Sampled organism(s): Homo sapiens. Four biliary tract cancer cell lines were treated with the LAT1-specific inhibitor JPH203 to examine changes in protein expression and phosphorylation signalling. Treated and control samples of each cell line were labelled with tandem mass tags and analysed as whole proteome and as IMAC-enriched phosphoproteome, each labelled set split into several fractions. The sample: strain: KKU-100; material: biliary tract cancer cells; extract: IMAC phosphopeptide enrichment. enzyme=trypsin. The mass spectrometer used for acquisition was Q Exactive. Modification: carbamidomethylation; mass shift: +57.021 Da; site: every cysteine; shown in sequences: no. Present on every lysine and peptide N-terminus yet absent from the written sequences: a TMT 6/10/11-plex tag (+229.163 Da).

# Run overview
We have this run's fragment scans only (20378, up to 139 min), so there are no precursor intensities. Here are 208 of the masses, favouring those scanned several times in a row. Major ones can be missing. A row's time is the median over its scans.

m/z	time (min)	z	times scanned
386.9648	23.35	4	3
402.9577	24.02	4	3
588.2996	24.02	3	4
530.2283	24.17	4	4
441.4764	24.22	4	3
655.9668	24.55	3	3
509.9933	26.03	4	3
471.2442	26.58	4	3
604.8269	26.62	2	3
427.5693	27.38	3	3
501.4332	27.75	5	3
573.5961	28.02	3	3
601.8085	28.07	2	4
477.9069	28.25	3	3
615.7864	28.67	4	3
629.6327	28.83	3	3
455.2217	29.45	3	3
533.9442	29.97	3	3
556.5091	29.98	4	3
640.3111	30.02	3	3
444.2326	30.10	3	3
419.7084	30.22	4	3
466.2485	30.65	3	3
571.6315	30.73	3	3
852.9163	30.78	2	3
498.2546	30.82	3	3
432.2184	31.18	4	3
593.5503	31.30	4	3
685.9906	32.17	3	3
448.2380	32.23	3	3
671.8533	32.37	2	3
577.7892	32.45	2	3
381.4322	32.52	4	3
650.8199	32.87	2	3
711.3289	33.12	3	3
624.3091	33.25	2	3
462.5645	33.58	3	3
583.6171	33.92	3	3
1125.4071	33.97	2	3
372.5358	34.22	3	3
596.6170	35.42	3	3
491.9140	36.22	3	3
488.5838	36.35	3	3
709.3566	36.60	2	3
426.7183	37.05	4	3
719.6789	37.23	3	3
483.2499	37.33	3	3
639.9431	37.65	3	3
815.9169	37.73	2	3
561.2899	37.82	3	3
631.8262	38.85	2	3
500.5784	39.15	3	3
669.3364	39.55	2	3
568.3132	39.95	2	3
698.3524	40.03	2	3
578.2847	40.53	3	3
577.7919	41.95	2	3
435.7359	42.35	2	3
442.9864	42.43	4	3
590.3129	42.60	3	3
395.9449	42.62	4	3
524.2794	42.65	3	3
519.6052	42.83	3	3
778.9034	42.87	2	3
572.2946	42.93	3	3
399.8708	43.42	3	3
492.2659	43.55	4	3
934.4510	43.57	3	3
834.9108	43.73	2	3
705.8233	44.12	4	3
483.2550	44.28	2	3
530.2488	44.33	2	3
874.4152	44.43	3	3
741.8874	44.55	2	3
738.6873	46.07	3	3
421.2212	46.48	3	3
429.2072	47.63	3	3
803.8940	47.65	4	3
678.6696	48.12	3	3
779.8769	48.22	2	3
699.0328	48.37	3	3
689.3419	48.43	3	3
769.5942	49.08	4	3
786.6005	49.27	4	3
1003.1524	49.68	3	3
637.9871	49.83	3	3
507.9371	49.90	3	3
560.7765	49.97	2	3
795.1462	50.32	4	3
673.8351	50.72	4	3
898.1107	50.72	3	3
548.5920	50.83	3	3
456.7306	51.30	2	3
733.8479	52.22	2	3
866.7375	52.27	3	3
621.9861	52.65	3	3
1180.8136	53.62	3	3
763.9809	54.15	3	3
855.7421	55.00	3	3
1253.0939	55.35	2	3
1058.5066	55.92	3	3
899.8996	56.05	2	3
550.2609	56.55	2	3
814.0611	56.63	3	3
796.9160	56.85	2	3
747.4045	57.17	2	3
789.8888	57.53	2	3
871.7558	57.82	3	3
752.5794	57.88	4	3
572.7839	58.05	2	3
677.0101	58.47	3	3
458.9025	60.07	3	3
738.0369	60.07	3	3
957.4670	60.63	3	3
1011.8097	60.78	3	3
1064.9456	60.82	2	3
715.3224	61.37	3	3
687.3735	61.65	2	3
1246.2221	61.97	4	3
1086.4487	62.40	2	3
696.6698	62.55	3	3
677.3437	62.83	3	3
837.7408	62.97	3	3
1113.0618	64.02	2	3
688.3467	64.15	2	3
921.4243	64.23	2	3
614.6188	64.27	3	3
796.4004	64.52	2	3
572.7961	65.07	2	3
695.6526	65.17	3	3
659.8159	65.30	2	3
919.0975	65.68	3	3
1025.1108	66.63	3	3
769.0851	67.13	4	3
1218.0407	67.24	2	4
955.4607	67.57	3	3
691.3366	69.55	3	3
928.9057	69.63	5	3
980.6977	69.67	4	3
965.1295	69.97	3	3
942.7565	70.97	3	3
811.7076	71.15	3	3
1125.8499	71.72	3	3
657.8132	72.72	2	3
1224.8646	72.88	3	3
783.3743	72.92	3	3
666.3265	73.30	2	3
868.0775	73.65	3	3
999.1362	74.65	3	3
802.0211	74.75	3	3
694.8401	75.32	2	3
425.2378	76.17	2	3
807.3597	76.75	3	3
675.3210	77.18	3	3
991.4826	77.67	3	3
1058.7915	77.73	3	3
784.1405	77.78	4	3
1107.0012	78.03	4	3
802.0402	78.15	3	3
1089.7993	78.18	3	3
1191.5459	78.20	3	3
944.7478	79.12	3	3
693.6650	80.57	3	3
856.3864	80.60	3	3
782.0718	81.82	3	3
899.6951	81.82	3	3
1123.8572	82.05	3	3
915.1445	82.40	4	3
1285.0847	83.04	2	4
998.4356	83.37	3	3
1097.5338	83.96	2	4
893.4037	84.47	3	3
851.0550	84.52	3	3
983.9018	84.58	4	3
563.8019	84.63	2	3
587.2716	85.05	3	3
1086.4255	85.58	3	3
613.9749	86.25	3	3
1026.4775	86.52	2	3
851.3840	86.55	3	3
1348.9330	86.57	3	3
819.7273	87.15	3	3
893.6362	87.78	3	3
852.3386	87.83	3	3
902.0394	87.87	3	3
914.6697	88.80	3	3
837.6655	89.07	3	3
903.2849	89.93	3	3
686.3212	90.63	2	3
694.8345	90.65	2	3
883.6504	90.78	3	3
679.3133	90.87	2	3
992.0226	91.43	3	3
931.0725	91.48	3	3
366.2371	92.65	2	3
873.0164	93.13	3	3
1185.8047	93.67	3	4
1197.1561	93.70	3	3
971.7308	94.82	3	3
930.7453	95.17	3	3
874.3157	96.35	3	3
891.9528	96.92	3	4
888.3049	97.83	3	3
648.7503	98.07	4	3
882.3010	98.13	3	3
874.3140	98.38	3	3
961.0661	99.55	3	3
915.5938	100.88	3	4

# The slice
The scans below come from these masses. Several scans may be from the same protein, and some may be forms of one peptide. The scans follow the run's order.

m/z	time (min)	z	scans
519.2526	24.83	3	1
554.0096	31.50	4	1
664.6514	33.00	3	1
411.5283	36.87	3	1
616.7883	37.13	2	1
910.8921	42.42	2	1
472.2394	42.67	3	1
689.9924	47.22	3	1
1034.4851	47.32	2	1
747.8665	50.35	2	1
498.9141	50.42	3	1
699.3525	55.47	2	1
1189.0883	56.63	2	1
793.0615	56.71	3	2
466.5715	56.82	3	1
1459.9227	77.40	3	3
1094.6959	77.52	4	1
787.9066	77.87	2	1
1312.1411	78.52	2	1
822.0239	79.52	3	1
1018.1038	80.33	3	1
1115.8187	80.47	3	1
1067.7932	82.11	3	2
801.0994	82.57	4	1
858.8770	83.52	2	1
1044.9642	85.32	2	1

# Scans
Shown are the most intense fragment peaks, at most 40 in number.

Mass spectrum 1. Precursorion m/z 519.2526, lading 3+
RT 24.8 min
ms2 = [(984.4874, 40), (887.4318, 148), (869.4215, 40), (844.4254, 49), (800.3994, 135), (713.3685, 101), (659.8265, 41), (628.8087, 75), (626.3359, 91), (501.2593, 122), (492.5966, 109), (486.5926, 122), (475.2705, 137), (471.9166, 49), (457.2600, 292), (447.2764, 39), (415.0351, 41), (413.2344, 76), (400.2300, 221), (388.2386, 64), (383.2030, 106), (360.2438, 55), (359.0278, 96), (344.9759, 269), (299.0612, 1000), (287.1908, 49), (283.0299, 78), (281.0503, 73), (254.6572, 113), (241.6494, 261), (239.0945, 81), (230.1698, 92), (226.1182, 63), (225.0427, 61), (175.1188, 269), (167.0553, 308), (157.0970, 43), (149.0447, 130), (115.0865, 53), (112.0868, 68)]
Assignments: 175.12 -> y(1) +R | 400.23 -> y(3) +PQ | 501.26 -> y(9)(2+) | 287.19 -> b(1) +G | 388.24 -> b(2) +T | 383.20 -> y(3)-NH3 | 626.34 -> y(5)-NH3 | 713.37 -> y(6)-NH3 | 800.40 -> y(7)-NH3 | 887.43 -> y(8)-NH3 | 984.49 -> y(9)-NH3 | 457.26 -> b(3)-H3PO4 | 360.24 -> a(2) | 486.59 -> prec-H3PO4(3+) | 112.09 -> Imm-R-NH3 | 230.17 -> whole tag
Suggested sequence: GTS[Phospho]PSSSSRPQR, high
Source protein: Nuclear pore complex protein Nup93 (NUP93, Q8N1F7)

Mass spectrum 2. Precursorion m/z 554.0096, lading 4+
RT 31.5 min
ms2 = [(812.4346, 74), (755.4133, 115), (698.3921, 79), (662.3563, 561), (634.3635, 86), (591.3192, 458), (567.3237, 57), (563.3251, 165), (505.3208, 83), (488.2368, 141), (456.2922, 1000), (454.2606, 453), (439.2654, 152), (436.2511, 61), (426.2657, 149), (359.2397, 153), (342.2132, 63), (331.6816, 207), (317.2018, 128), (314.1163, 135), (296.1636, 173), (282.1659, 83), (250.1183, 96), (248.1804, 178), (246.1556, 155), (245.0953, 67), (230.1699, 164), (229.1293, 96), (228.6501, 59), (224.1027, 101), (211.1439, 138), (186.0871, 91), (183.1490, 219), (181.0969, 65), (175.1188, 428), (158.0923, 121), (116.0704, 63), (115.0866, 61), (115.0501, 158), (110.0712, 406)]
Assignments: 175.12 -> y(1) +R | 246.16 -> y(2) +A | 359.24 -> y(3) +L | 456.29 -> y(4) +P | 228.65 -> y(4)(2+) | 698.39 -> y(7) +GGQ | 755.41 -> y(8) +G | 812.43 -> y(9) +G | 317.20 -> b(1) +S | 454.26 -> b(2) +H | 591.32 -> b(3) +H | 296.16 -> b(3)(2+) | 662.36 -> b(4) +A | 331.68 -> b(4)(2+) | 158.09 -> y(1)-NH3 | 229.13 -> y(2)-NH3 | 342.21 -> y(3)-NH3 | 439.27 -> y(4)-NH3 | 567.32 -> y(5)-NH3 | 436.25 -> b(2)-H2O | 488.24 -> b(7)-H3PO4(2+) | 426.27 -> a(2) | 563.33 -> a(3) | 634.36 -> a(4) | 115.05 -> internal GG | 183.15 -> internal PL-CO | 186.09 -> internal GQ | 211.14 -> internal PL | 245.10 -> internal PM[Oxidation] | 110.07 -> Imm-H | 230.17 -> whole tag
Suggested sequence: SHHAPM[Oxidation]S[Phospho]PGSSGGGGQPLAR, high
Source protein: AT-rich interactive domain-containing protein 1A (ARID1A, O14497)

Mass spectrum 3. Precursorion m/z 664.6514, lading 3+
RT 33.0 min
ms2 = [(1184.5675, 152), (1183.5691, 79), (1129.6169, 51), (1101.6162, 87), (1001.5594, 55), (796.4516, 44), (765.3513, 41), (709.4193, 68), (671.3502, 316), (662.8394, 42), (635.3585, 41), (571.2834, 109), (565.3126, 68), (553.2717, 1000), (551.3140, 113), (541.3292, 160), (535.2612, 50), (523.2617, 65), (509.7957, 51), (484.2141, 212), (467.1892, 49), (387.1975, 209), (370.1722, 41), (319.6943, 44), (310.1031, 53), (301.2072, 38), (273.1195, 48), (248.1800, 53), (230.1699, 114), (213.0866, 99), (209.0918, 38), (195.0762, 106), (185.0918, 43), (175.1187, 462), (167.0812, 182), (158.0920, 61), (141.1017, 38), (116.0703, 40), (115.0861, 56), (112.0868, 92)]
Assignments: 175.12 -> y(1) +R | 387.20 -> y(3) +PD | 301.21 -> b(1) +A | 1001.56 -> b(8) | 1129.62 -> b(9) +Q | 565.31 -> b(9)(2+) | 671.35 -> b(11)(2+) +PD | 158.09 -> y(1)-NH3 | 273.12 -> y(2)-NH3 | 370.17 -> y(3)-NH3 | 553.27 -> y(5)-H3PO4 | 765.35 -> y(7)-H3PO4 | 541.33 -> b(3)-NH3 | 319.69 -> b(4)-NH3(2+) | 709.42 -> b(5)-NH3 | 796.45 -> b(6)-NH3 | 662.84 -> b(11)-NH3(2+) | 1101.62 -> a(9) | 185.09 -> internal PD-CO | 213.09 -> internal PD | 112.09 -> Imm-R-NH3 | 230.17 -> whole tag
Suggested sequence: ATRPASTSQPDPS[Phospho]PDR, high
Source protein: B-cell lymphoma 3 protein (BCL3, P20749)

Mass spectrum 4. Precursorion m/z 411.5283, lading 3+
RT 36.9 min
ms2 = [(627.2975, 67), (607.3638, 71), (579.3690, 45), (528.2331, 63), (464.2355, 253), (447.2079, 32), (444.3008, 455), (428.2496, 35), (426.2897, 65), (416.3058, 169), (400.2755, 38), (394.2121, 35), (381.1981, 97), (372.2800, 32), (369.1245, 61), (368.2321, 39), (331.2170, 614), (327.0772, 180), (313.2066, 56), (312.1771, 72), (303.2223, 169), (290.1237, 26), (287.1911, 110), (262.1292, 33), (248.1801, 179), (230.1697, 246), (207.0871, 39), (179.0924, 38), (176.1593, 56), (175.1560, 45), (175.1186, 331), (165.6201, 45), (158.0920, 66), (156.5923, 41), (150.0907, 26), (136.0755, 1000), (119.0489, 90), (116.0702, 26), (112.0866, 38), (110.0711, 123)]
Assignments: 175.12 -> y(1) +R | 312.18 -> y(2) +H | 156.59 -> y(2)(2+) | 331.22 -> b(1) +T | 444.30 -> b(2) +L | 607.36 -> b(3) +Y | 158.09 -> y(1)-NH3 | 381.20 -> y(3)-H3PO4 | 528.23 -> y(4)-H3PO4 | 426.29 -> b(2)-H2O | 303.22 -> a(1) | 416.31 -> a(2) | 579.37 -> a(3) | 110.07 -> Imm-H | 112.09 -> Imm-R-NH3 | 136.08 -> Imm-Y | 230.17 -> whole tag
Suggested sequence: TLYM[Oxidation]S[Phospho]HR, very high
Source protein: Extended synaptotagmin-1 (ESYT1, Q9BSJ8)

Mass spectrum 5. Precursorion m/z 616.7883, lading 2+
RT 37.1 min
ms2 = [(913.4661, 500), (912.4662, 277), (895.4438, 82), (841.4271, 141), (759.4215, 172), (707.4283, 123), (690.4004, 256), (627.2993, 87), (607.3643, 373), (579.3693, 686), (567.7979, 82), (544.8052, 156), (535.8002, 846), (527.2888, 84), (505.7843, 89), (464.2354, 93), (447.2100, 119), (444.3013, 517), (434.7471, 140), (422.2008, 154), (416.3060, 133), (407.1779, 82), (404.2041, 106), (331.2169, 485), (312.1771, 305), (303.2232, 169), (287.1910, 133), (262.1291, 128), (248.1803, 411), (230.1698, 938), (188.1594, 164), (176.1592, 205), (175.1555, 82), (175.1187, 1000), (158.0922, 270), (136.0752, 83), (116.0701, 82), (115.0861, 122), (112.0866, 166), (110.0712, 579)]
The same neutral mass as scan 4, in a different charge state and at about the same time. Recurring here: that scan's b(1), b(2), b(3), y(1) and y(2).
Assignments: 175.12 -> y(1) +R | 312.18 -> y(2) +H | 331.22 -> b(1) +T | 444.30 -> b(2) +L | 607.36 -> b(3) +Y | 158.09 -> y(1)-NH3 | 690.40 -> b(4)-CH4SO | 303.22 -> a(1) | 416.31 -> a(2) | 579.37 -> a(3) | 567.80 -> prec-H3PO4(2+) | 110.07 -> Imm-H | 112.09 -> Imm-R-NH3 | 136.08 -> Imm-Y | 230.17 -> whole tag
Suggested sequence: TLYM[Oxidation]S[Phospho]HR, very high
Source protein: Extended synaptotagmin-1 (ESYT1, Q9BSJ8)

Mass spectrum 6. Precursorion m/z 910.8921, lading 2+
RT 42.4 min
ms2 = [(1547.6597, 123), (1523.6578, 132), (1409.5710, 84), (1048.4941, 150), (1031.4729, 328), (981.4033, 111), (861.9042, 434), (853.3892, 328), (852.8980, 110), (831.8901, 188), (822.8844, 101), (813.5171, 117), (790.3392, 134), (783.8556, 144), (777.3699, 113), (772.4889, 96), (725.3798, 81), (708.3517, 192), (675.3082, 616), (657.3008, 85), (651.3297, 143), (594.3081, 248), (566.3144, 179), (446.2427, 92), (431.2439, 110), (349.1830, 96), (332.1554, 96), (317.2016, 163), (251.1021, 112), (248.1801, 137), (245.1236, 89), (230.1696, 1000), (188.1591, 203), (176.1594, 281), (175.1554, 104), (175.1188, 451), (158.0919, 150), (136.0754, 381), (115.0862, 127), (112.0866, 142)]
Assignments: 175.12 -> y(1) +R | 349.18 -> y(3) +SS | 675.31 -> y(5) +YY | 790.34 -> y(6) +D | 317.20 -> b(1) +S | 431.24 -> b(3) +GG | 594.31 -> b(4) +Y | 651.33 -> b(5) +G | 708.35 -> b(6) +G | 158.09 -> y(1)-NH3 | 245.12 -> y(2)-NH3 | 332.16 -> y(3)-NH3 | 657.30 -> y(5)-H2O | 777.37 -> b(7)-H3PO4 | 1048.49 -> b(9)-H3PO4 | 566.31 -> a(4) | 861.90 -> prec-H3PO4(2+) | 251.10 -> internal YS | 112.09 -> Imm-R-NH3 | 136.08 -> Imm-Y | 230.17 -> whole tag
Suggested sequence: SGGYGGS[Phospho]RDYYSSR, very high
Source protein: Cold-inducible RNA-binding protein (CIRBP, Q14011)

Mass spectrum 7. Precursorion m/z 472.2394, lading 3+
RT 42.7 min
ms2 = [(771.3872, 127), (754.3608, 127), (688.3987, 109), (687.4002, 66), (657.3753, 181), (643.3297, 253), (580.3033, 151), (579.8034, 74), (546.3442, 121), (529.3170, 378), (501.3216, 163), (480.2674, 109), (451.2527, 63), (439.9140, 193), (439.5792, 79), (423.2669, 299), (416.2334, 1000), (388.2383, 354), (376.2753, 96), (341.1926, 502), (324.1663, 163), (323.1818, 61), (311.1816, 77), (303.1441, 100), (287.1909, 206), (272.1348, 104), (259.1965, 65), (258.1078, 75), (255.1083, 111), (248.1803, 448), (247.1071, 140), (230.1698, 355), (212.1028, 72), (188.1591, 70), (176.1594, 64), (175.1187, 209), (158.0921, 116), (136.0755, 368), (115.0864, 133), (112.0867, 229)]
Assignments: 175.12 -> y(1) +R | 287.19 -> b(1) +G | 416.23 -> b(2) +E | 529.32 -> b(3) +L | 657.38 -> b(4) +Q | 158.09 -> y(1)-NH3 | 341.19 -> y(3)-H3PO4 | 451.25 -> y(7)-H3PO4(2+) | 259.20 -> a(1) | 388.24 -> a(2) | 501.32 -> a(3) | 439.58 -> prec-H3PO4(3+) | 112.09 -> Imm-R-NH3 | 136.08 -> Imm-Y | 230.17 -> whole tag
Suggested sequence: GELQYRPS[Phospho]R, very high
Source protein: TBC1 domain family member 10B (TBC1D10B, Q4KMP7)

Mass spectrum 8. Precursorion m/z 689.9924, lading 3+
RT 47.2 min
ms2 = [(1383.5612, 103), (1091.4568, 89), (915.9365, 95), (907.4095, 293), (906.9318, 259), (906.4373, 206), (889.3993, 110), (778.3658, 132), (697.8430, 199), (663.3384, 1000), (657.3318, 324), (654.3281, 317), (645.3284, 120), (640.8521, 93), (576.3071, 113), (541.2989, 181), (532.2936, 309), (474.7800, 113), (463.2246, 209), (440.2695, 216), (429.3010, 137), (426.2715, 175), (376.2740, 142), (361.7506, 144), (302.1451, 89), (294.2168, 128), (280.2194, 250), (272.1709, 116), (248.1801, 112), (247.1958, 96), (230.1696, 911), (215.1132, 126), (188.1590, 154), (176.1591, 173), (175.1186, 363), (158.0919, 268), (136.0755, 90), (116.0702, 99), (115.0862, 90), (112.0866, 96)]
Assignments: 175.12 -> y(1) +R | 463.22 -> y(5) | 576.31 -> y(6) +L | 663.34 -> y(7) +S | 778.37 -> y(8) +D | 907.41 -> y(9) +E | 294.22 -> b(1)(2+) +K | 440.27 -> b(3)(2+) +YE | 158.09 -> y(1)-NH3 | 215.11 -> y(2)-NH3 | 302.15 -> y(3)-NH3 | 645.33 -> y(7)-H2O | 889.40 -> y(9)-H2O | 1091.46 -> y(11)-H3PO4 | 1383.56 -> y(13)-H3PO4 | 474.78 -> b(4)-H3PO4(2+) | 532.29 -> b(5)-H3PO4(2+) | 654.33 -> b(7)-H3PO4(2+) | 697.84 -> b(8)-H3PO4(2+) | 657.33 -> prec-H3PO4(3+) | 112.09 -> Imm-R-NH3 | 136.08 -> Imm-Y | 230.17 -> whole tag
Suggested sequence: KYES[Phospho]DEDSLGSSGR, very high
Source protein: Eukaryotic elongation factor 2 kinase (EEF2K, O00418)

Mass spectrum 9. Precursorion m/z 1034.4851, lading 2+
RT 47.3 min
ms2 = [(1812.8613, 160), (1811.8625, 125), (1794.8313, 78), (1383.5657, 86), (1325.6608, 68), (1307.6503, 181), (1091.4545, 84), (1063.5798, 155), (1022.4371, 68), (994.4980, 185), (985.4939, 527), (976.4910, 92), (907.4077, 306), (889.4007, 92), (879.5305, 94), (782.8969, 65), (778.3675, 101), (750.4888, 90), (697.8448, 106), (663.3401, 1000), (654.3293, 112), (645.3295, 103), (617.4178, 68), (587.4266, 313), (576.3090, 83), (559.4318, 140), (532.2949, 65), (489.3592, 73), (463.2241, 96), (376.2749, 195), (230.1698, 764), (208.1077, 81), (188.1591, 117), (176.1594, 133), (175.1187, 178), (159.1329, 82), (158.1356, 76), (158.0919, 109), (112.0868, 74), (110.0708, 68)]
The same neutral mass as scan 8, at another charge and at about the same time. Shared peaks include scan 8's y(1), y(5), y(6), y(7), y(8) and y(9).
Assignments: 175.12 -> y(1) +R | 463.22 -> y(5) | 576.31 -> y(6) +L | 663.34 -> y(7) +S | 778.37 -> y(8) +D | 907.41 -> y(9) +E | 1022.44 -> y(10) +D | 587.43 -> b(1) +K | 750.49 -> b(2) +Y | 879.53 -> b(3) +E | 158.09 -> y(1)-NH3 | 645.33 -> y(7)-H2O | 889.40 -> y(9)-H2O | 1091.45 -> y(11)-H3PO4 | 1383.57 -> y(13)-H3PO4 | 1063.58 -> b(5)-H3PO4 | 1307.65 -> b(7)-H3PO4 | 654.33 -> b(7)-H3PO4(2+) | 697.84 -> b(8)-H3PO4(2+) | 782.90 -> b(10)-H3PO4(2+) | 559.43 -> a(1) | 985.49 -> prec-H3PO4(2+) | 112.09 -> Imm-R-NH3 | 230.17 -> whole tag
Suggested sequence: KYES[Phospho]DEDSLGSSGR, very high
Source protein: Eukaryotic elongation factor 2 kinase (EEF2K, O00418)

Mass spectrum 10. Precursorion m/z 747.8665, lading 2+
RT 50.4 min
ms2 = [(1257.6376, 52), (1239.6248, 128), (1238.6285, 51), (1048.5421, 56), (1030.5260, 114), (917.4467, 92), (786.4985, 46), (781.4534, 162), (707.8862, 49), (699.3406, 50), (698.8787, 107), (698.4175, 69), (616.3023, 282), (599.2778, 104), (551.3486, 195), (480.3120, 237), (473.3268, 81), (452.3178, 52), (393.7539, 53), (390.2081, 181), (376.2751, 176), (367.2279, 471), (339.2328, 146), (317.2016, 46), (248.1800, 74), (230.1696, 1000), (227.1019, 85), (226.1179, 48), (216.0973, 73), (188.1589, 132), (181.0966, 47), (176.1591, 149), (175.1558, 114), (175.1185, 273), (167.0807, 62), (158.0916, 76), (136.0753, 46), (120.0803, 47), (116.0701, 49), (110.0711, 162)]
Assignments: 175.12 -> y(1) +R | 390.21 -> y(3) +SQ | 616.30 -> y(5) +PE | 367.23 -> b(1) +H | 480.31 -> b(2) +I | 551.35 -> b(3) +A | 698.42 -> b(4) +F | 158.09 -> y(1)-NH3 | 599.28 -> y(5)-NH3 | 699.34 -> y(6)-H3PO4 | 917.45 -> y(8)-H3PO4 | 1030.53 -> y(9)-H3PO4 | 781.45 -> b(5)-H3PO4 | 339.23 -> a(1) | 452.32 -> a(2) | 698.88 -> prec-H3PO4(2+) | 216.10 -> internal SQ | 227.10 -> internal PE | 110.07 -> Imm-H | 120.08 -> Imm-F | 230.17 -> whole tag
Suggested sequence: HIAFT[Phospho]PESQR, very high
Source protein: Serine/threonine-protein phosphatase 6 regulatory subunit 3 (PPP6R3, Q5H9R7)

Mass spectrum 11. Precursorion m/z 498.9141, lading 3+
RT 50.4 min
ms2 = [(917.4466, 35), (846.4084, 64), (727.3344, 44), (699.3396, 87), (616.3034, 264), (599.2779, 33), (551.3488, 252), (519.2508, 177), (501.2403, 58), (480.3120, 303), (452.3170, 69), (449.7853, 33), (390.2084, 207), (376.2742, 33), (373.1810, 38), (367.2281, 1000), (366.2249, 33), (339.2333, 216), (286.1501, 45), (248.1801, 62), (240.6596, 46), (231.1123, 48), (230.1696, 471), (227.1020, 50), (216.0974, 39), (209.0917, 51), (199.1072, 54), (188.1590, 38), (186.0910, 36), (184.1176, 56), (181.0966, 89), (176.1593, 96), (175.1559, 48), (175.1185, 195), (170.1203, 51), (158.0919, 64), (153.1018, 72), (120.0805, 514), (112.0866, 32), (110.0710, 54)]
Same neutral mass as scan 10, at another charge and at about the same time. Shared peaks include scan 10's b(1), b(2), b(3), y(1), y(3) and y(5).
Assignments: 175.12 -> y(1) +R | 390.21 -> y(3) +SQ | 519.25 -> y(4) +E | 616.30 -> y(5) +P | 367.23 -> b(1) +H | 184.12 -> b(1)(2+) | 480.31 -> b(2) +I | 240.66 -> b(2)(2+) | 551.35 -> b(3) +A | 158.09 -> y(1)-NH3 | 286.15 -> y(2)-NH3 | 373.18 -> y(3)-NH3 | 501.24 -> y(4)-H2O | 599.28 -> y(5)-NH3 | 699.34 -> y(6)-H3PO4 | 846.41 -> y(7)-H3PO4 | 917.45 -> y(8)-H3PO4 | 339.23 -> a(1) | 452.32 -> a(2) | 199.11 -> internal PE-CO | 209.09 -> internal PE-H2O | 216.10 -> internal SQ | 227.10 -> internal PE | 110.07 -> Imm-H | 112.09 -> Imm-R-NH3 | 120.08 -> Imm-F | 230.17 -> whole tag
Suggested sequence: HIAFT[Phospho]PESQR, very high
Source protein: Serine/threonine-protein phosphatase 6 regulatory subunit 3 (PPP6R3, Q5H9R7)

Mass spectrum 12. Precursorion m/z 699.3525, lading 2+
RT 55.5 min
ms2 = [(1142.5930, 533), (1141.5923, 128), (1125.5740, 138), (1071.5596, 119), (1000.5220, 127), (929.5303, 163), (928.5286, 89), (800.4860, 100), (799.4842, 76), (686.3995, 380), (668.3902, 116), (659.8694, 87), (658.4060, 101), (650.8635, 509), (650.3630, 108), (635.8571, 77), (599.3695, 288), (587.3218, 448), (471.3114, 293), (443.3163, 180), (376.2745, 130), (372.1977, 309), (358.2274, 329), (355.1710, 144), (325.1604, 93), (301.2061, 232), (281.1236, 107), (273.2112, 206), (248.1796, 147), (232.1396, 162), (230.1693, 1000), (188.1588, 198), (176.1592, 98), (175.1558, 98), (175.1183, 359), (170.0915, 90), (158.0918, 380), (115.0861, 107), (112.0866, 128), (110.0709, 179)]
Assignments: 175.12 -> y(1) +R | 232.14 -> y(2) +G | 301.21 -> b(1) +A | 358.23 -> b(2) +G | 471.31 -> b(3) +L | 599.37 -> b(4) +Q | 686.40 -> b(5) +S | 799.48 -> b(6) +L | 928.53 -> b(7) +E | 158.09 -> y(1)-NH3 | 372.20 -> y(4)-H3PO4 | 668.39 -> b(5)-H2O | 273.21 -> a(1) | 443.32 -> a(3) | 658.41 -> a(5) | 650.36 -> prec-H3PO4(2+) | 112.09 -> Imm-R-NH3 | 230.17 -> whole tag
Suggested sequence: AGLQSLEAS[Phospho]GR, very high
Source protein: Target of Myb1 membrane trafficking protein (TOM1, O60784)

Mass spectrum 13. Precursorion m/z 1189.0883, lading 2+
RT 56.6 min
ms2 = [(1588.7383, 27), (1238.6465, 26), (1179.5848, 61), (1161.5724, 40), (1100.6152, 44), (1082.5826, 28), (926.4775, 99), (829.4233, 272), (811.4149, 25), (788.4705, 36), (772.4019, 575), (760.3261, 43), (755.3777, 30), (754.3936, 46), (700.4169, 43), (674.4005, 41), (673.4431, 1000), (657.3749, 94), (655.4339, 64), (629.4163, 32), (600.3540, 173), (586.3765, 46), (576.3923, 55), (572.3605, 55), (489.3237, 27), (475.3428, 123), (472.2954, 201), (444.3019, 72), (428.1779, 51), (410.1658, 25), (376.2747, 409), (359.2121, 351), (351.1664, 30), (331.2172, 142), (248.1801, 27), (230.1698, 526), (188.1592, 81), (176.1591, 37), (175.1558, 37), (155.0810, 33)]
Assignments: 376.27 -> y(1) +K | 475.34 -> y(2) +V | 576.39 -> y(3) +T | 673.44 -> y(4) +P | 788.47 -> y(5) +D | 1100.62 -> y(8) +PTN | 359.21 -> b(1) +E | 472.30 -> b(2) +L | 600.35 -> b(3) +Q | 657.37 -> b(4) +G | 772.40 -> b(5) +D | 829.42 -> b(6) +G | 926.48 -> b(7) +P | 655.43 -> y(4)-H2O | 1588.74 -> y(13)-NH3 | 754.39 -> b(5)-H2O | 755.38 -> b(5)-NH3 | 811.41 -> b(6)-H2O | 1179.58 -> b(10)-H3PO4 | 331.22 -> a(1) | 444.30 -> a(2) | 572.36 -> a(3) | 155.08 -> internal GP | 428.18 -> internal PTND | 230.17 -> whole tag
Suggested sequence: ELQGDGPPSS[Phospho]PTNDPTVK, moderate or ELQGDGPPS[Phospho]SPTNDPTVK, very low
The fragments leave the site open.
Source protein: Chromodomain-helicase-DNA-binding protein 3 (CHD3, Q12873)

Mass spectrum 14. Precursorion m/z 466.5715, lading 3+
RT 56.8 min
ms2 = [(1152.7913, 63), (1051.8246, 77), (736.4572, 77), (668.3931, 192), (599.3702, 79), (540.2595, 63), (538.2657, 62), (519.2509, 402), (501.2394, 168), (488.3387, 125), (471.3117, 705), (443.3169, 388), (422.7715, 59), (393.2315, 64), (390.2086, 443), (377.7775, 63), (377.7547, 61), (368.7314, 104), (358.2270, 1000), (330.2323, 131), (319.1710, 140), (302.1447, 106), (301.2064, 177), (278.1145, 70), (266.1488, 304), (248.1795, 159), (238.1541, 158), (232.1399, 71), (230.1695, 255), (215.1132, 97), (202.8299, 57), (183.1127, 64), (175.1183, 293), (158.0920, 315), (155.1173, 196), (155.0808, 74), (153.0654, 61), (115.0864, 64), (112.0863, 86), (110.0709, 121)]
Same neutral mass as scan 12, at another charge. A modification may sit on another residue here, which would move the fragments between the two sites. The peaks in common include that scan's b(1), b(2), b(3), b(4), y(1) and y(2).
Assignments: 175.12 -> y(1) +R | 232.14 -> y(2) +G | 319.17 -> y(3) +S | 390.21 -> y(4) +A | 519.25 -> y(5) +E | 301.21 -> b(1) +A | 358.23 -> b(2) +G | 471.31 -> b(3) +L | 599.37 -> b(4) +Q | 158.09 -> y(1)-NH3 | 215.11 -> y(2)-NH3 | 302.14 -> y(3)-NH3 | 501.24 -> y(5)-H2O | 668.39 -> b(5)-H3PO4 | 330.23 -> a(2) | 443.32 -> a(3) | 112.09 -> Imm-R-NH3 | 230.17 -> whole tag
Suggested sequence: AGLQS[Phospho]LEASGR, very high
Source protein: Target of Myb1 membrane trafficking protein (TOM1, O60784)

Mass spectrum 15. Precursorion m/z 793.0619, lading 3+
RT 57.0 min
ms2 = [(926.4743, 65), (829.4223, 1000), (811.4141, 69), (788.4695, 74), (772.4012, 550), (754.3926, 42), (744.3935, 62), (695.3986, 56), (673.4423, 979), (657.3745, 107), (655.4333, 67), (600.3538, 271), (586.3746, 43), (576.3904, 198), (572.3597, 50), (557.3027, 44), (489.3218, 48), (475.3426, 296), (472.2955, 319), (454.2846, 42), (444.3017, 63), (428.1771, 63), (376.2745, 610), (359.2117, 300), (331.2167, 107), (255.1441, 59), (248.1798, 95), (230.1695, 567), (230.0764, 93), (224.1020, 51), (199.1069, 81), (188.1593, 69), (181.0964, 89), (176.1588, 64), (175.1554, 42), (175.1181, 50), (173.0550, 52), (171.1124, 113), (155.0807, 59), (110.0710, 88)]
Assignments: 376.27 -> y(1) +K | 475.34 -> y(2) +V | 576.39 -> y(3) +T | 673.44 -> y(4) +P | 788.47 -> y(5) +D | 359.21 -> b(1) +E | 472.30 -> b(2) +L | 600.35 -> b(3) +Q | 657.37 -> b(4) +G | 772.40 -> b(5) +D | 829.42 -> b(6) +G | 926.47 -> b(7) +P | 655.43 -> y(4)-H2O | 454.28 -> b(2)-H2O | 754.39 -> b(5)-H2O | 811.41 -> b(6)-H2O | 331.22 -> a(1) | 444.30 -> a(2) | 572.36 -> a(3) | 155.08 -> internal GP | 171.11 -> internal PT-CO | 173.06 -> internal GD | 181.10 -> internal PT-H2O | 199.11 -> internal PT | 230.08 -> internal ND | 428.18 -> internal PTND | 230.17 -> whole tag
Suggested sequence: ELQGDGPPSS[Phospho]PTNDPTVK, moderate or ELQGDGPPS[Phospho]SPTNDPTVK, very low or ELQGDGPPSSPT[Phospho]NDPTVK, very low
The fragments leave the site open.
Source protein: Chromodomain-helicase-DNA-binding protein 3 (CHD3, Q12873)

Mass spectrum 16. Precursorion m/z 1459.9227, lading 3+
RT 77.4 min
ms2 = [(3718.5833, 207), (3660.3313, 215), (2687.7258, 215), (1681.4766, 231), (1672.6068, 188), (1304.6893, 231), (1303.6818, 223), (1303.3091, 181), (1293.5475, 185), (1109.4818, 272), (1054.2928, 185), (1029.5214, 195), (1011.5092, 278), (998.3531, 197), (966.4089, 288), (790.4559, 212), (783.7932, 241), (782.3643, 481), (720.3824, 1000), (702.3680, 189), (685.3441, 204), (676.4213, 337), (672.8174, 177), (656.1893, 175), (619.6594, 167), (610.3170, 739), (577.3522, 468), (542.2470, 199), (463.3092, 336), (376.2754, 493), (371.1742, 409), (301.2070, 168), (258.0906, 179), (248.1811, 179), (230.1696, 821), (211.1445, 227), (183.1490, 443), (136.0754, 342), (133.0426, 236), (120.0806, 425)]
Assignments: 376.28 -> y(1) +K | 463.31 -> y(2) +S | 577.35 -> y(3) +N | 676.42 -> y(4) +V | 1303.68 -> y(10) | 301.21 -> b(1) +A | 610.32 -> b(4) +GHD | 782.36 -> b(6) +GD | 1672.61 -> b(28)(2+) | 966.41 -> b(8)-H2O | 371.17 -> internal ICP | 120.08 -> Imm-F | 133.04 -> Imm-C(cam) | 136.08 -> Imm-Y | 230.17 -> whole tag | 1304.69 -> y(10) M+1
Suggested sequence: AGHDGDSDGDS[Phospho]DDEEGYFICPIT[Phospho]DDPSSNQNVNSK picked at isotope +2, very low or AGHDGDS[Phospho]DGDS[Phospho]DDEEGYFICPITDDPSSNQNVNSK picked at isotope +2, very low or AGHDGDS[Phospho]DGDSDDEEGYFICPIT[Phospho]DDPSSNQNVNSK picked at isotope +2, very low or AGHDGDSDGDS[Phospho]DDEEGY[Phospho]FICPITDDPSSNQNVNSK picked at isotope +2, very low
The fragments leave the site open.
Source protein: Eukaryotic elongation factor 2 kinase (EEF2K, O00418), if the peptide is right

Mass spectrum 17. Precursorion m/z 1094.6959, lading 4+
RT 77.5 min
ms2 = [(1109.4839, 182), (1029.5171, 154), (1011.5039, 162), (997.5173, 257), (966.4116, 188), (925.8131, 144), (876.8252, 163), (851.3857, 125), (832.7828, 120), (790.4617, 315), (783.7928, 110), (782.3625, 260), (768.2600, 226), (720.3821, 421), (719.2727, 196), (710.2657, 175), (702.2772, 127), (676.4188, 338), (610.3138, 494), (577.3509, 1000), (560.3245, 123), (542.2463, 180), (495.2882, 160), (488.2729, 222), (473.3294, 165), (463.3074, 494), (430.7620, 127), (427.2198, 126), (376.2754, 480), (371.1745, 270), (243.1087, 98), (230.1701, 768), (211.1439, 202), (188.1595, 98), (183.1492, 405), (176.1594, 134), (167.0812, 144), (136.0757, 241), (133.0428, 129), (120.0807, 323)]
Assignments: 376.28 -> y(1) +K | 463.31 -> y(2) +S | 577.35 -> y(3) +N | 676.42 -> y(4) +V | 790.46 -> y(5) +N | 495.29 -> b(3) +AGH | 610.31 -> b(4) +D | 782.36 -> b(6) +GD | 560.32 -> y(3)-NH3 | 851.39 -> b(7)-H3PO4 | 966.41 -> b(8)-H3PO4 | 768.26 -> b(13)-H3PO4(2+) | 832.78 -> b(14)-H3PO4(2+) | 925.81 -> b(16)-H3PO4(2+) | 183.15 -> internal PI-CO | 211.14 -> internal PI | 243.11 -> internal NQ | 371.17 -> internal ICP | 427.22 -> internal PITD | 542.25 -> internal PITDD | 120.08 -> Imm-F | 133.04 -> Imm-C(cam) | 136.08 -> Imm-Y | 230.17 -> whole tag
Suggested sequence: AGHDGDS[Phospho]DGDS[Phospho]DDEEGYFICPITDDPSSNQNVNSK, moderate
Source protein: Eukaryotic elongation factor 2 kinase (EEF2K, O00418), if the peptide is right

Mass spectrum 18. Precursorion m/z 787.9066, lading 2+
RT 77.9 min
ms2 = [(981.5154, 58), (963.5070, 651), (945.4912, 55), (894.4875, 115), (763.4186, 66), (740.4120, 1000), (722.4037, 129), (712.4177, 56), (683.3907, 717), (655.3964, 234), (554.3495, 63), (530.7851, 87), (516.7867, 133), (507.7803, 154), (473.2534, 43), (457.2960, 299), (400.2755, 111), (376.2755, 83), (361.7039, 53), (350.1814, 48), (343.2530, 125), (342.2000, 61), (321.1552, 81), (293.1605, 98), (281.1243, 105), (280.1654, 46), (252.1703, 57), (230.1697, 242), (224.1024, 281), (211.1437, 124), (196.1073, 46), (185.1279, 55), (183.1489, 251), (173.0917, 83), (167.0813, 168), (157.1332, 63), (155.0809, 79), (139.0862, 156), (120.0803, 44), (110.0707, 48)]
Assignments: 343.25 -> b(1) +L | 400.28 -> b(2) +G | 457.30 -> b(3) +G | 554.35 -> b(4) +P | 683.39 -> b(5) +E | 740.41 -> b(6) +G | 894.49 -> b(8) +PG | 173.09 -> y(2)-H2O | 722.40 -> b(6)-H2O | 963.51 -> b(9)-H3PO4 | 655.40 -> a(5) | 712.42 -> a(6) | 155.08 -> internal GP | 157.13 -> internal LA-CO | 183.15 -> internal PL-CO | 185.13 -> internal LA | 211.14 -> internal PL | 230.17 -> whole tag
Suggested sequence: LGGPEGPGS[Phospho]PLLAT, high
Source protein: INO80 complex subunit B (INO80B, Q9C086)

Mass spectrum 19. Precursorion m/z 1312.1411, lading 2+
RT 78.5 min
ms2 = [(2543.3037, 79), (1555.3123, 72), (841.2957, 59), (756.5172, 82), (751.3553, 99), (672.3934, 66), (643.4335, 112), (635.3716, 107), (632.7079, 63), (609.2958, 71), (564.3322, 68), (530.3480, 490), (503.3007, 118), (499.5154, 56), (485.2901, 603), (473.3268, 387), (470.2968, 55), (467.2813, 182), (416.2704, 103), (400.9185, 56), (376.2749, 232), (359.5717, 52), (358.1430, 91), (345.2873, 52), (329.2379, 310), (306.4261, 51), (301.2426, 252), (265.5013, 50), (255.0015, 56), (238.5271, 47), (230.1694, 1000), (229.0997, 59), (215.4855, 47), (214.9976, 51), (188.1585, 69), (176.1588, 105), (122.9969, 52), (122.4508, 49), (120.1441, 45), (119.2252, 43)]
Assignments: 376.27 -> y(1) +K | 473.33 -> y(2) +P | 530.35 -> y(3) +G | 643.43 -> y(4) +L | 756.52 -> y(5) +L | 329.24 -> b(1) +V | 416.27 -> b(2) +S | 751.36 -> b(5) +S[Phospho]PA | 485.29 -> b(3)-H3PO4 | 301.24 -> a(1) | 229.10 -> internal PM | 358.14 -> internal PME | 230.17 -> whole tag
Suggested sequence: VSS[Phospho]PAPMEGGEEEEELLGPK, high
Source protein: AT-rich interactive domain-containing protein 1A (ARID1A, O14497)

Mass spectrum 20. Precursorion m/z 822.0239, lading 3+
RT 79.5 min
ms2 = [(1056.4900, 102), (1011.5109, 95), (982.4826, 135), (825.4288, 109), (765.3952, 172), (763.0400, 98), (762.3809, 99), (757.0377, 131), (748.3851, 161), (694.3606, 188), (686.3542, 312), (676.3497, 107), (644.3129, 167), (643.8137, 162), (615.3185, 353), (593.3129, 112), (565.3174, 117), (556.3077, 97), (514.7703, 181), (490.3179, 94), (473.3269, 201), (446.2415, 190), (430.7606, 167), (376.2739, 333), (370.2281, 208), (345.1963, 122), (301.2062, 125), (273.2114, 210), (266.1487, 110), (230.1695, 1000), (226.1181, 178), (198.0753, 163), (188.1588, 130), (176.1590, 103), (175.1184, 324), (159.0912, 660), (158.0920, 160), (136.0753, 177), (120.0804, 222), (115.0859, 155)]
Assignments: 175.12 -> y(1) +R | 615.32 -> y(6) | 686.35 -> y(7) +A | 514.77 -> y(9)(2+) +WR | 643.81 -> y(11)(2+) +EE | 301.21 -> b(1) +A | 158.09 -> y(1)-NH3 | 825.43 -> y(8)-NH3 | 1011.51 -> y(9)-NH3 | 370.23 -> b(2)-H3PO4 | 556.31 -> b(3)-H3PO4 | 273.21 -> a(1) | 159.09 -> Imm-W | 230.17 -> whole tag | 644.31 -> y(11)(2+) M+1
Suggested sequence: AS[Phospho]WES[Phospho]LDEEWRAPQAGSR, high
Source protein: Cdc42 effector protein 1 (CDC42EP1, Q00587)

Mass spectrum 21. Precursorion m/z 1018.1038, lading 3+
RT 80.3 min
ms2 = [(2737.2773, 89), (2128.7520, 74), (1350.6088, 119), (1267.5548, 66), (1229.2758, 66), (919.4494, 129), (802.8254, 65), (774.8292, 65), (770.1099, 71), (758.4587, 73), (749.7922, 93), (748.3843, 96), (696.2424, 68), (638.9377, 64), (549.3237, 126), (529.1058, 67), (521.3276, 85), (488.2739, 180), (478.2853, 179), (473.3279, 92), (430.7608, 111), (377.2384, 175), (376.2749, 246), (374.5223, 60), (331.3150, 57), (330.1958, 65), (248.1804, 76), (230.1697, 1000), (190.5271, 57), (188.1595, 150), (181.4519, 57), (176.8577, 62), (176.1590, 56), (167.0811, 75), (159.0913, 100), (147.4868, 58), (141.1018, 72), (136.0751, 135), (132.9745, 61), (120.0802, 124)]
Assignments: none made
Suggested sequence: not identified

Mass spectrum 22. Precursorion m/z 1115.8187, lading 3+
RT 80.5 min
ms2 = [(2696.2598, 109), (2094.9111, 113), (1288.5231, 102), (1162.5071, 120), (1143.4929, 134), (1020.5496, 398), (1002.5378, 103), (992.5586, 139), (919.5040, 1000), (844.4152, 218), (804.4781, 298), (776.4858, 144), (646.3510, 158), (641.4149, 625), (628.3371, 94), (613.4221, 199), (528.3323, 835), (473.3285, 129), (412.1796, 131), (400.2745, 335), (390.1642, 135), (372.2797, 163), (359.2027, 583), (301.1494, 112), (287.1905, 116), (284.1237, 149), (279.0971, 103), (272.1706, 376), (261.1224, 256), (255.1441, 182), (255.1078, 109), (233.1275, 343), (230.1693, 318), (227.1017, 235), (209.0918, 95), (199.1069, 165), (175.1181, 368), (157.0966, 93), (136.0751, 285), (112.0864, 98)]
Assignments: 175.12 -> y(1) +R | 272.17 -> y(2) +P | 359.20 -> y(3) +S | 646.35 -> y(6) +STV | 287.19 -> b(1) +G | 400.27 -> b(2) +I | 528.33 -> b(3) +Q | 641.41 -> b(4) +L | 804.48 -> b(5) +Y | 919.50 -> b(6) +D | 1020.55 -> b(7) +T | 255.14 -> y(2)-NH3 | 628.34 -> y(6)-H2O | 844.42 -> y(8)-H3PO4 | 1002.54 -> b(7)-H2O | 372.28 -> a(2) | 613.42 -> a(4) | 776.49 -> a(5) | 992.56 -> a(7) | 199.11 -> internal TP | 209.09 -> internal EP-H2O | 227.10 -> internal EP | 233.13 -> internal PY-CO | 261.12 -> internal PY | 279.10 -> internal YD | 284.12 -> internal PEG | 390.16 -> internal PYE | 412.18 -> internal PEGQ | 112.09 -> Imm-R-NH3 | 136.08 -> Imm-Y | 230.17 -> whole tag
Suggested sequence: GIQLYDTPYEPEGQSVDS[Phospho]DS[Phospho]ESTVSPR, low or GIQLYDTPYEPEGQS[Phospho]VDSDS[Phospho]ESTVSPR, very low or GIQLYDTPY[Phospho]EPEGQSVDSDS[Phospho]ESTVSPR, very low or GIQLYDTPYEPEGQSVDS[Phospho]DSES[Phospho]TVSPR, very low
The fragments leave the site open.
Source protein: SH2 domain-containing adapter protein B (SHB, Q15464), if the peptide is right

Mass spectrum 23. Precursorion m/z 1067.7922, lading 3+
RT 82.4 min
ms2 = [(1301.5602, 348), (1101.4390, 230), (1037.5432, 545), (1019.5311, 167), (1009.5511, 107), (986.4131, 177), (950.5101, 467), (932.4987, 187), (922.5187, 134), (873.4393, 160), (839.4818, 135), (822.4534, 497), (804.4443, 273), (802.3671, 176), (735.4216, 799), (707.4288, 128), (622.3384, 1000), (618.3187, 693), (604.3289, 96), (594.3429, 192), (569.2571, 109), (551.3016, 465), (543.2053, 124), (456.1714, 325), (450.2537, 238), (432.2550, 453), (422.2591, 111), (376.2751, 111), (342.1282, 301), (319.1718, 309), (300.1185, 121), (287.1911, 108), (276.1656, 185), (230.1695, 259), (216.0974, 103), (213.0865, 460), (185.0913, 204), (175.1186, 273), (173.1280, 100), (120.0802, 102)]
Assignments: 175.12 -> y(1) +R | 319.17 -> y(3) +GS | 432.26 -> y(4) +L | 618.32 -> y(6) +GE | 287.19 -> b(1) +G | 450.25 -> b(2) +Y | 551.30 -> b(3) +T | 622.34 -> b(4) +A | 735.42 -> b(5) +L | 822.45 -> b(6) +S | 950.51 -> b(7) +Q | 1037.54 -> b(8) +S | 802.37 -> y(8)-H3PO4 | 604.33 -> b(4)-H2O | 804.44 -> b(6)-H2O | 932.50 -> b(7)-H2O | 1019.53 -> b(8)-H2O | 422.26 -> a(2) | 594.34 -> a(4) | 707.43 -> a(5) | 922.52 -> a(7) | 1009.55 -> a(8) | 185.09 -> internal SP | 213.09 -> internal PD | 216.10 -> internal SQ | 300.12 -> internal SPD | 342.13 -> internal PDE | 456.17 -> internal PDEN | 569.26 -> internal PDENL | 230.17 -> whole tag
Suggested sequence: GYTALSQSPDENLVSLDS[Phospho]DS[Phospho]DGELGSR, moderate or GYTALSQSPDENLVS[Phospho]LDSDS[Phospho]DGELGSR, very low
The fragments leave the site open.
Source protein: Protein FAM219B (FAM219B, Q5XKK7)

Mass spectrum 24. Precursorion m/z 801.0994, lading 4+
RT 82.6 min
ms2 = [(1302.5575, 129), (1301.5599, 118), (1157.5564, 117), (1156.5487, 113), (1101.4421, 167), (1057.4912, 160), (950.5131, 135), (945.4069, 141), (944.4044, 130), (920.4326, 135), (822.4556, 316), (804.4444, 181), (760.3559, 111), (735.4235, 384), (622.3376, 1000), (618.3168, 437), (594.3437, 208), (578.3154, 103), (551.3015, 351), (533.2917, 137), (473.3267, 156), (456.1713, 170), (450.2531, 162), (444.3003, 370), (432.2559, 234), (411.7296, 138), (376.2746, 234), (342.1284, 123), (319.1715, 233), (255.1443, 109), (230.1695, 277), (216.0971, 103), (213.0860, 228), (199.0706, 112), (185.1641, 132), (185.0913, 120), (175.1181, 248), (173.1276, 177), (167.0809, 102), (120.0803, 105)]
Assignments: 175.12 -> y(1) +R | 319.17 -> y(3) +GS | 432.26 -> y(4) +L | 618.32 -> y(6) +GE | 450.25 -> b(2) +GY | 551.30 -> b(3) +T | 622.34 -> b(4) +A | 735.42 -> b(5) +L | 822.46 -> b(6) +S | 950.51 -> b(7) +Q | 533.29 -> b(3)-H2O | 804.44 -> b(6)-H2O | 594.34 -> a(4) | 185.09 -> internal PD-CO | 213.09 -> internal PD | 216.10 -> internal SQ | 342.13 -> internal PDE | 456.17 -> internal PDEN | 230.17 -> whole tag
Suggested sequence: GYTALSQS[Phospho]PDENLVS[Phospho]LDSDSDGELGSR, very low or GYTALSQS[Phospho]PDENLVSLDS[Phospho]DSDGELGSR, very low or GYTALSQS[Phospho]PDENLVSLDSDS[Phospho]DGELGSR, very low
The fragments leave the site open.
Source protein: Protein FAM219B (FAM219B, Q5XKK7)

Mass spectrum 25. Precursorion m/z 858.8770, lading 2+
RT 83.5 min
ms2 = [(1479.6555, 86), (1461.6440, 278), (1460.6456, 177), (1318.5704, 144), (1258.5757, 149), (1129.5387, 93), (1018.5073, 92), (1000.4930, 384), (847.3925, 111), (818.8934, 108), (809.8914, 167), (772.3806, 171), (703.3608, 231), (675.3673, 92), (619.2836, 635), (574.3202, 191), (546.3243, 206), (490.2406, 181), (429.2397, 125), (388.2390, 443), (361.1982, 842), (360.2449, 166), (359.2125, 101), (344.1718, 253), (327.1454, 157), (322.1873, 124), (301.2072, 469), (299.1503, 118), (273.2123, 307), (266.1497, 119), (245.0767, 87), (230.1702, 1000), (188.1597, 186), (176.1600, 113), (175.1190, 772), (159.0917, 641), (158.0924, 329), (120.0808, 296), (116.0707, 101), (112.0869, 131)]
Assignments: 175.12 -> y(1) +R | 361.20 -> y(2) +W | 490.24 -> y(3) +E | 619.28 -> y(4) +E | 847.39 -> y(6) +LD | 301.21 -> b(1) +A | 388.24 -> b(2) +S | 574.32 -> b(3) +W | 703.36 -> b(4) +E | 158.09 -> y(1)-NH3 | 344.17 -> y(2)-NH3 | 1318.57 -> y(10)-H3PO4 | 772.38 -> b(5)-H3PO4 | 1000.49 -> b(7)-H3PO4 | 1129.54 -> b(8)-H3PO4 | 1258.58 -> b(9)-H3PO4 | 273.21 -> a(1) | 360.24 -> a(2) | 546.32 -> a(3) | 675.37 -> a(4) | 809.89 -> prec-H3PO4(2+) | 245.08 -> internal DE | 112.09 -> Imm-R-NH3 | 159.09 -> Imm-W | 230.17 -> whole tag
Suggested sequence: ASWES[Phospho]LDEEWR, very high
Source protein: Cdc42 effector protein 1 (CDC42EP1, Q00587)

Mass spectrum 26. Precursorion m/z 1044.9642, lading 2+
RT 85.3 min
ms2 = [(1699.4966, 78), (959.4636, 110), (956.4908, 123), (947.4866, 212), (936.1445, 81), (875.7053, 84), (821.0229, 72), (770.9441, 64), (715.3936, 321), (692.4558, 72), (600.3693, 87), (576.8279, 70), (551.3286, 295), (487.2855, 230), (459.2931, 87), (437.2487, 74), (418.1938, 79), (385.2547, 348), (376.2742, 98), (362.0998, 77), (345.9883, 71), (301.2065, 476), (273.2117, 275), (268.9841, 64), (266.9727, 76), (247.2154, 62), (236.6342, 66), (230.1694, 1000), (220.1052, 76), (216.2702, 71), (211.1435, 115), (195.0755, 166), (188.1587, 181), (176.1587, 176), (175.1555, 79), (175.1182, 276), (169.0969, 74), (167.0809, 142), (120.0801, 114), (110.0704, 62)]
Assignments: 175.12 -> y(1) +R | 385.25 -> y(3) +PL | 301.21 -> b(1) +A | 487.29 -> b(2) +W | 600.37 -> b(3) +L | 715.39 -> b(4) +D | 959.46 -> b(6) +ED | 551.33 -> y(5)-H3PO4 | 273.21 -> a(1) | 459.29 -> a(2) | 230.17 -> whole tag
Suggested sequence: AWLDEDSNLS[Phospho]PS[Phospho]PLR, moderate or AWLDEDS[Phospho]NLSPS[Phospho]PLR, very low
The fragments leave the site open.
Source protein: INO80 complex subunit B (INO80B, Q9C086)

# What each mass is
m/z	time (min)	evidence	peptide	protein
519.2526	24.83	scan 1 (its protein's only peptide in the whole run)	GTS[Phospho]PSSSSRPQR	NUP93 (rests on one peptide)
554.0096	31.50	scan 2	SHHAPM[Oxidation]S[Phospho]PGSSGGGGQPLAR	ARID1A
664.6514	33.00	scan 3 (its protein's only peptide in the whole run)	ATRPASTSQPDPS[Phospho]PDR	BCL3 (rests on one peptide)
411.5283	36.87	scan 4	TLYM[Oxidation]S[Phospho]HR	ESYT1
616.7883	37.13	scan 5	TLYM[Oxidation]S[Phospho]HR	ESYT1
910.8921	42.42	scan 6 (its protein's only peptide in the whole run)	SGGYGGS[Phospho]RDYYSSR	CIRBP (rests on one peptide)
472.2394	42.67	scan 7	GELQYRPS[Phospho]R	TBC1D10B
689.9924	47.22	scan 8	KYES[Phospho]DEDSLGSSGR	EEF2K
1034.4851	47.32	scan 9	KYES[Phospho]DEDSLGSSGR	EEF2K
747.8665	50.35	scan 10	HIAFT[Phospho]PESQR	PPP6R3
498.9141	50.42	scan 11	HIAFT[Phospho]PESQR	PPP6R3
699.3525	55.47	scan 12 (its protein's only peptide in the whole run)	AGLQSLEAS[Phospho]GR	TOM1 (rests on one peptide)
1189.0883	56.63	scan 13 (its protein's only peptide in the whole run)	ELQGDGPPSS[Phospho]PTNDPTVK (site uncertain)	CHD3 (rests on one peptide)
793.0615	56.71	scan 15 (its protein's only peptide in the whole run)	ELQGDGPPSS[Phospho]PTNDPTVK (site uncertain)	CHD3 (rests on one peptide)
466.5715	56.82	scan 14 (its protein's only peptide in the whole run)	AGLQS[Phospho]LEASGR	TOM1 (rests on one peptide)
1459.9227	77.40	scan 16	AGHDGDSDGDS[Phospho]DDEEGYFICPIT[Phospho]DDPSSNQNVNSK picked at isotope +2 (only a guess)	EEF2K, if the peptide is right
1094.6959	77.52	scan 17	AGHDGDS[Phospho]DGDS[Phospho]DDEEGYFICPITDDPSSNQNVNSK (uncertain)	EEF2K, if the peptide is right
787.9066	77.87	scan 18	LGGPEGPGS[Phospho]PLLAT	INO80B
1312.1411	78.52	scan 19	VSS[Phospho]PAPMEGGEEEEELLGPK	ARID1A
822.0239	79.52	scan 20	AS[Phospho]WES[Phospho]LDEEWRAPQAGSR	CDC42EP1
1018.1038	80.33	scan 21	no label	-
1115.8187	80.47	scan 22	GIQLYDTPYEPEGQSVDS[Phospho]DS[Phospho]ESTVSPR (only a guess)	SHB, if the peptide is right
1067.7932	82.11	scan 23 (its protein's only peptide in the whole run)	GYTALSQSPDENLVSLDS[Phospho]DS[Phospho]DGELGSR (site uncertain)	FAM219B (rests on one peptide)
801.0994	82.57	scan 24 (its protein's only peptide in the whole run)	GYTALSQS[Phospho]PDENLVS[Phospho]LDSDSDGELGSR (site uncertain)	FAM219B (rests on one peptide)
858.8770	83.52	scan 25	ASWES[Phospho]LDEEWR	CDC42EP1
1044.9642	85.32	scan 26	AWLDEDSNLS[Phospho]PS[Phospho]PLR (site uncertain)	INO80B

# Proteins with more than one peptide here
- Scans 2 and 19: 2 peptides of AT-rich interactive domain-containing protein 1A (ARID1A, O14497). These scans cover residues 357-376 and 1753-1772 of its 2285 residues.
- Scans 18 and 26: 2 peptides of INO80 complex subunit B (INO80B, Q9C086). These scans cover residues 121-135 and 343-356 of its 356 residues.
- Scans 20 and 25: 2 peptides of Cdc42 effector protein 1 (CDC42EP1, Q00587). These scans cover residues 349-366 of its 391 residues.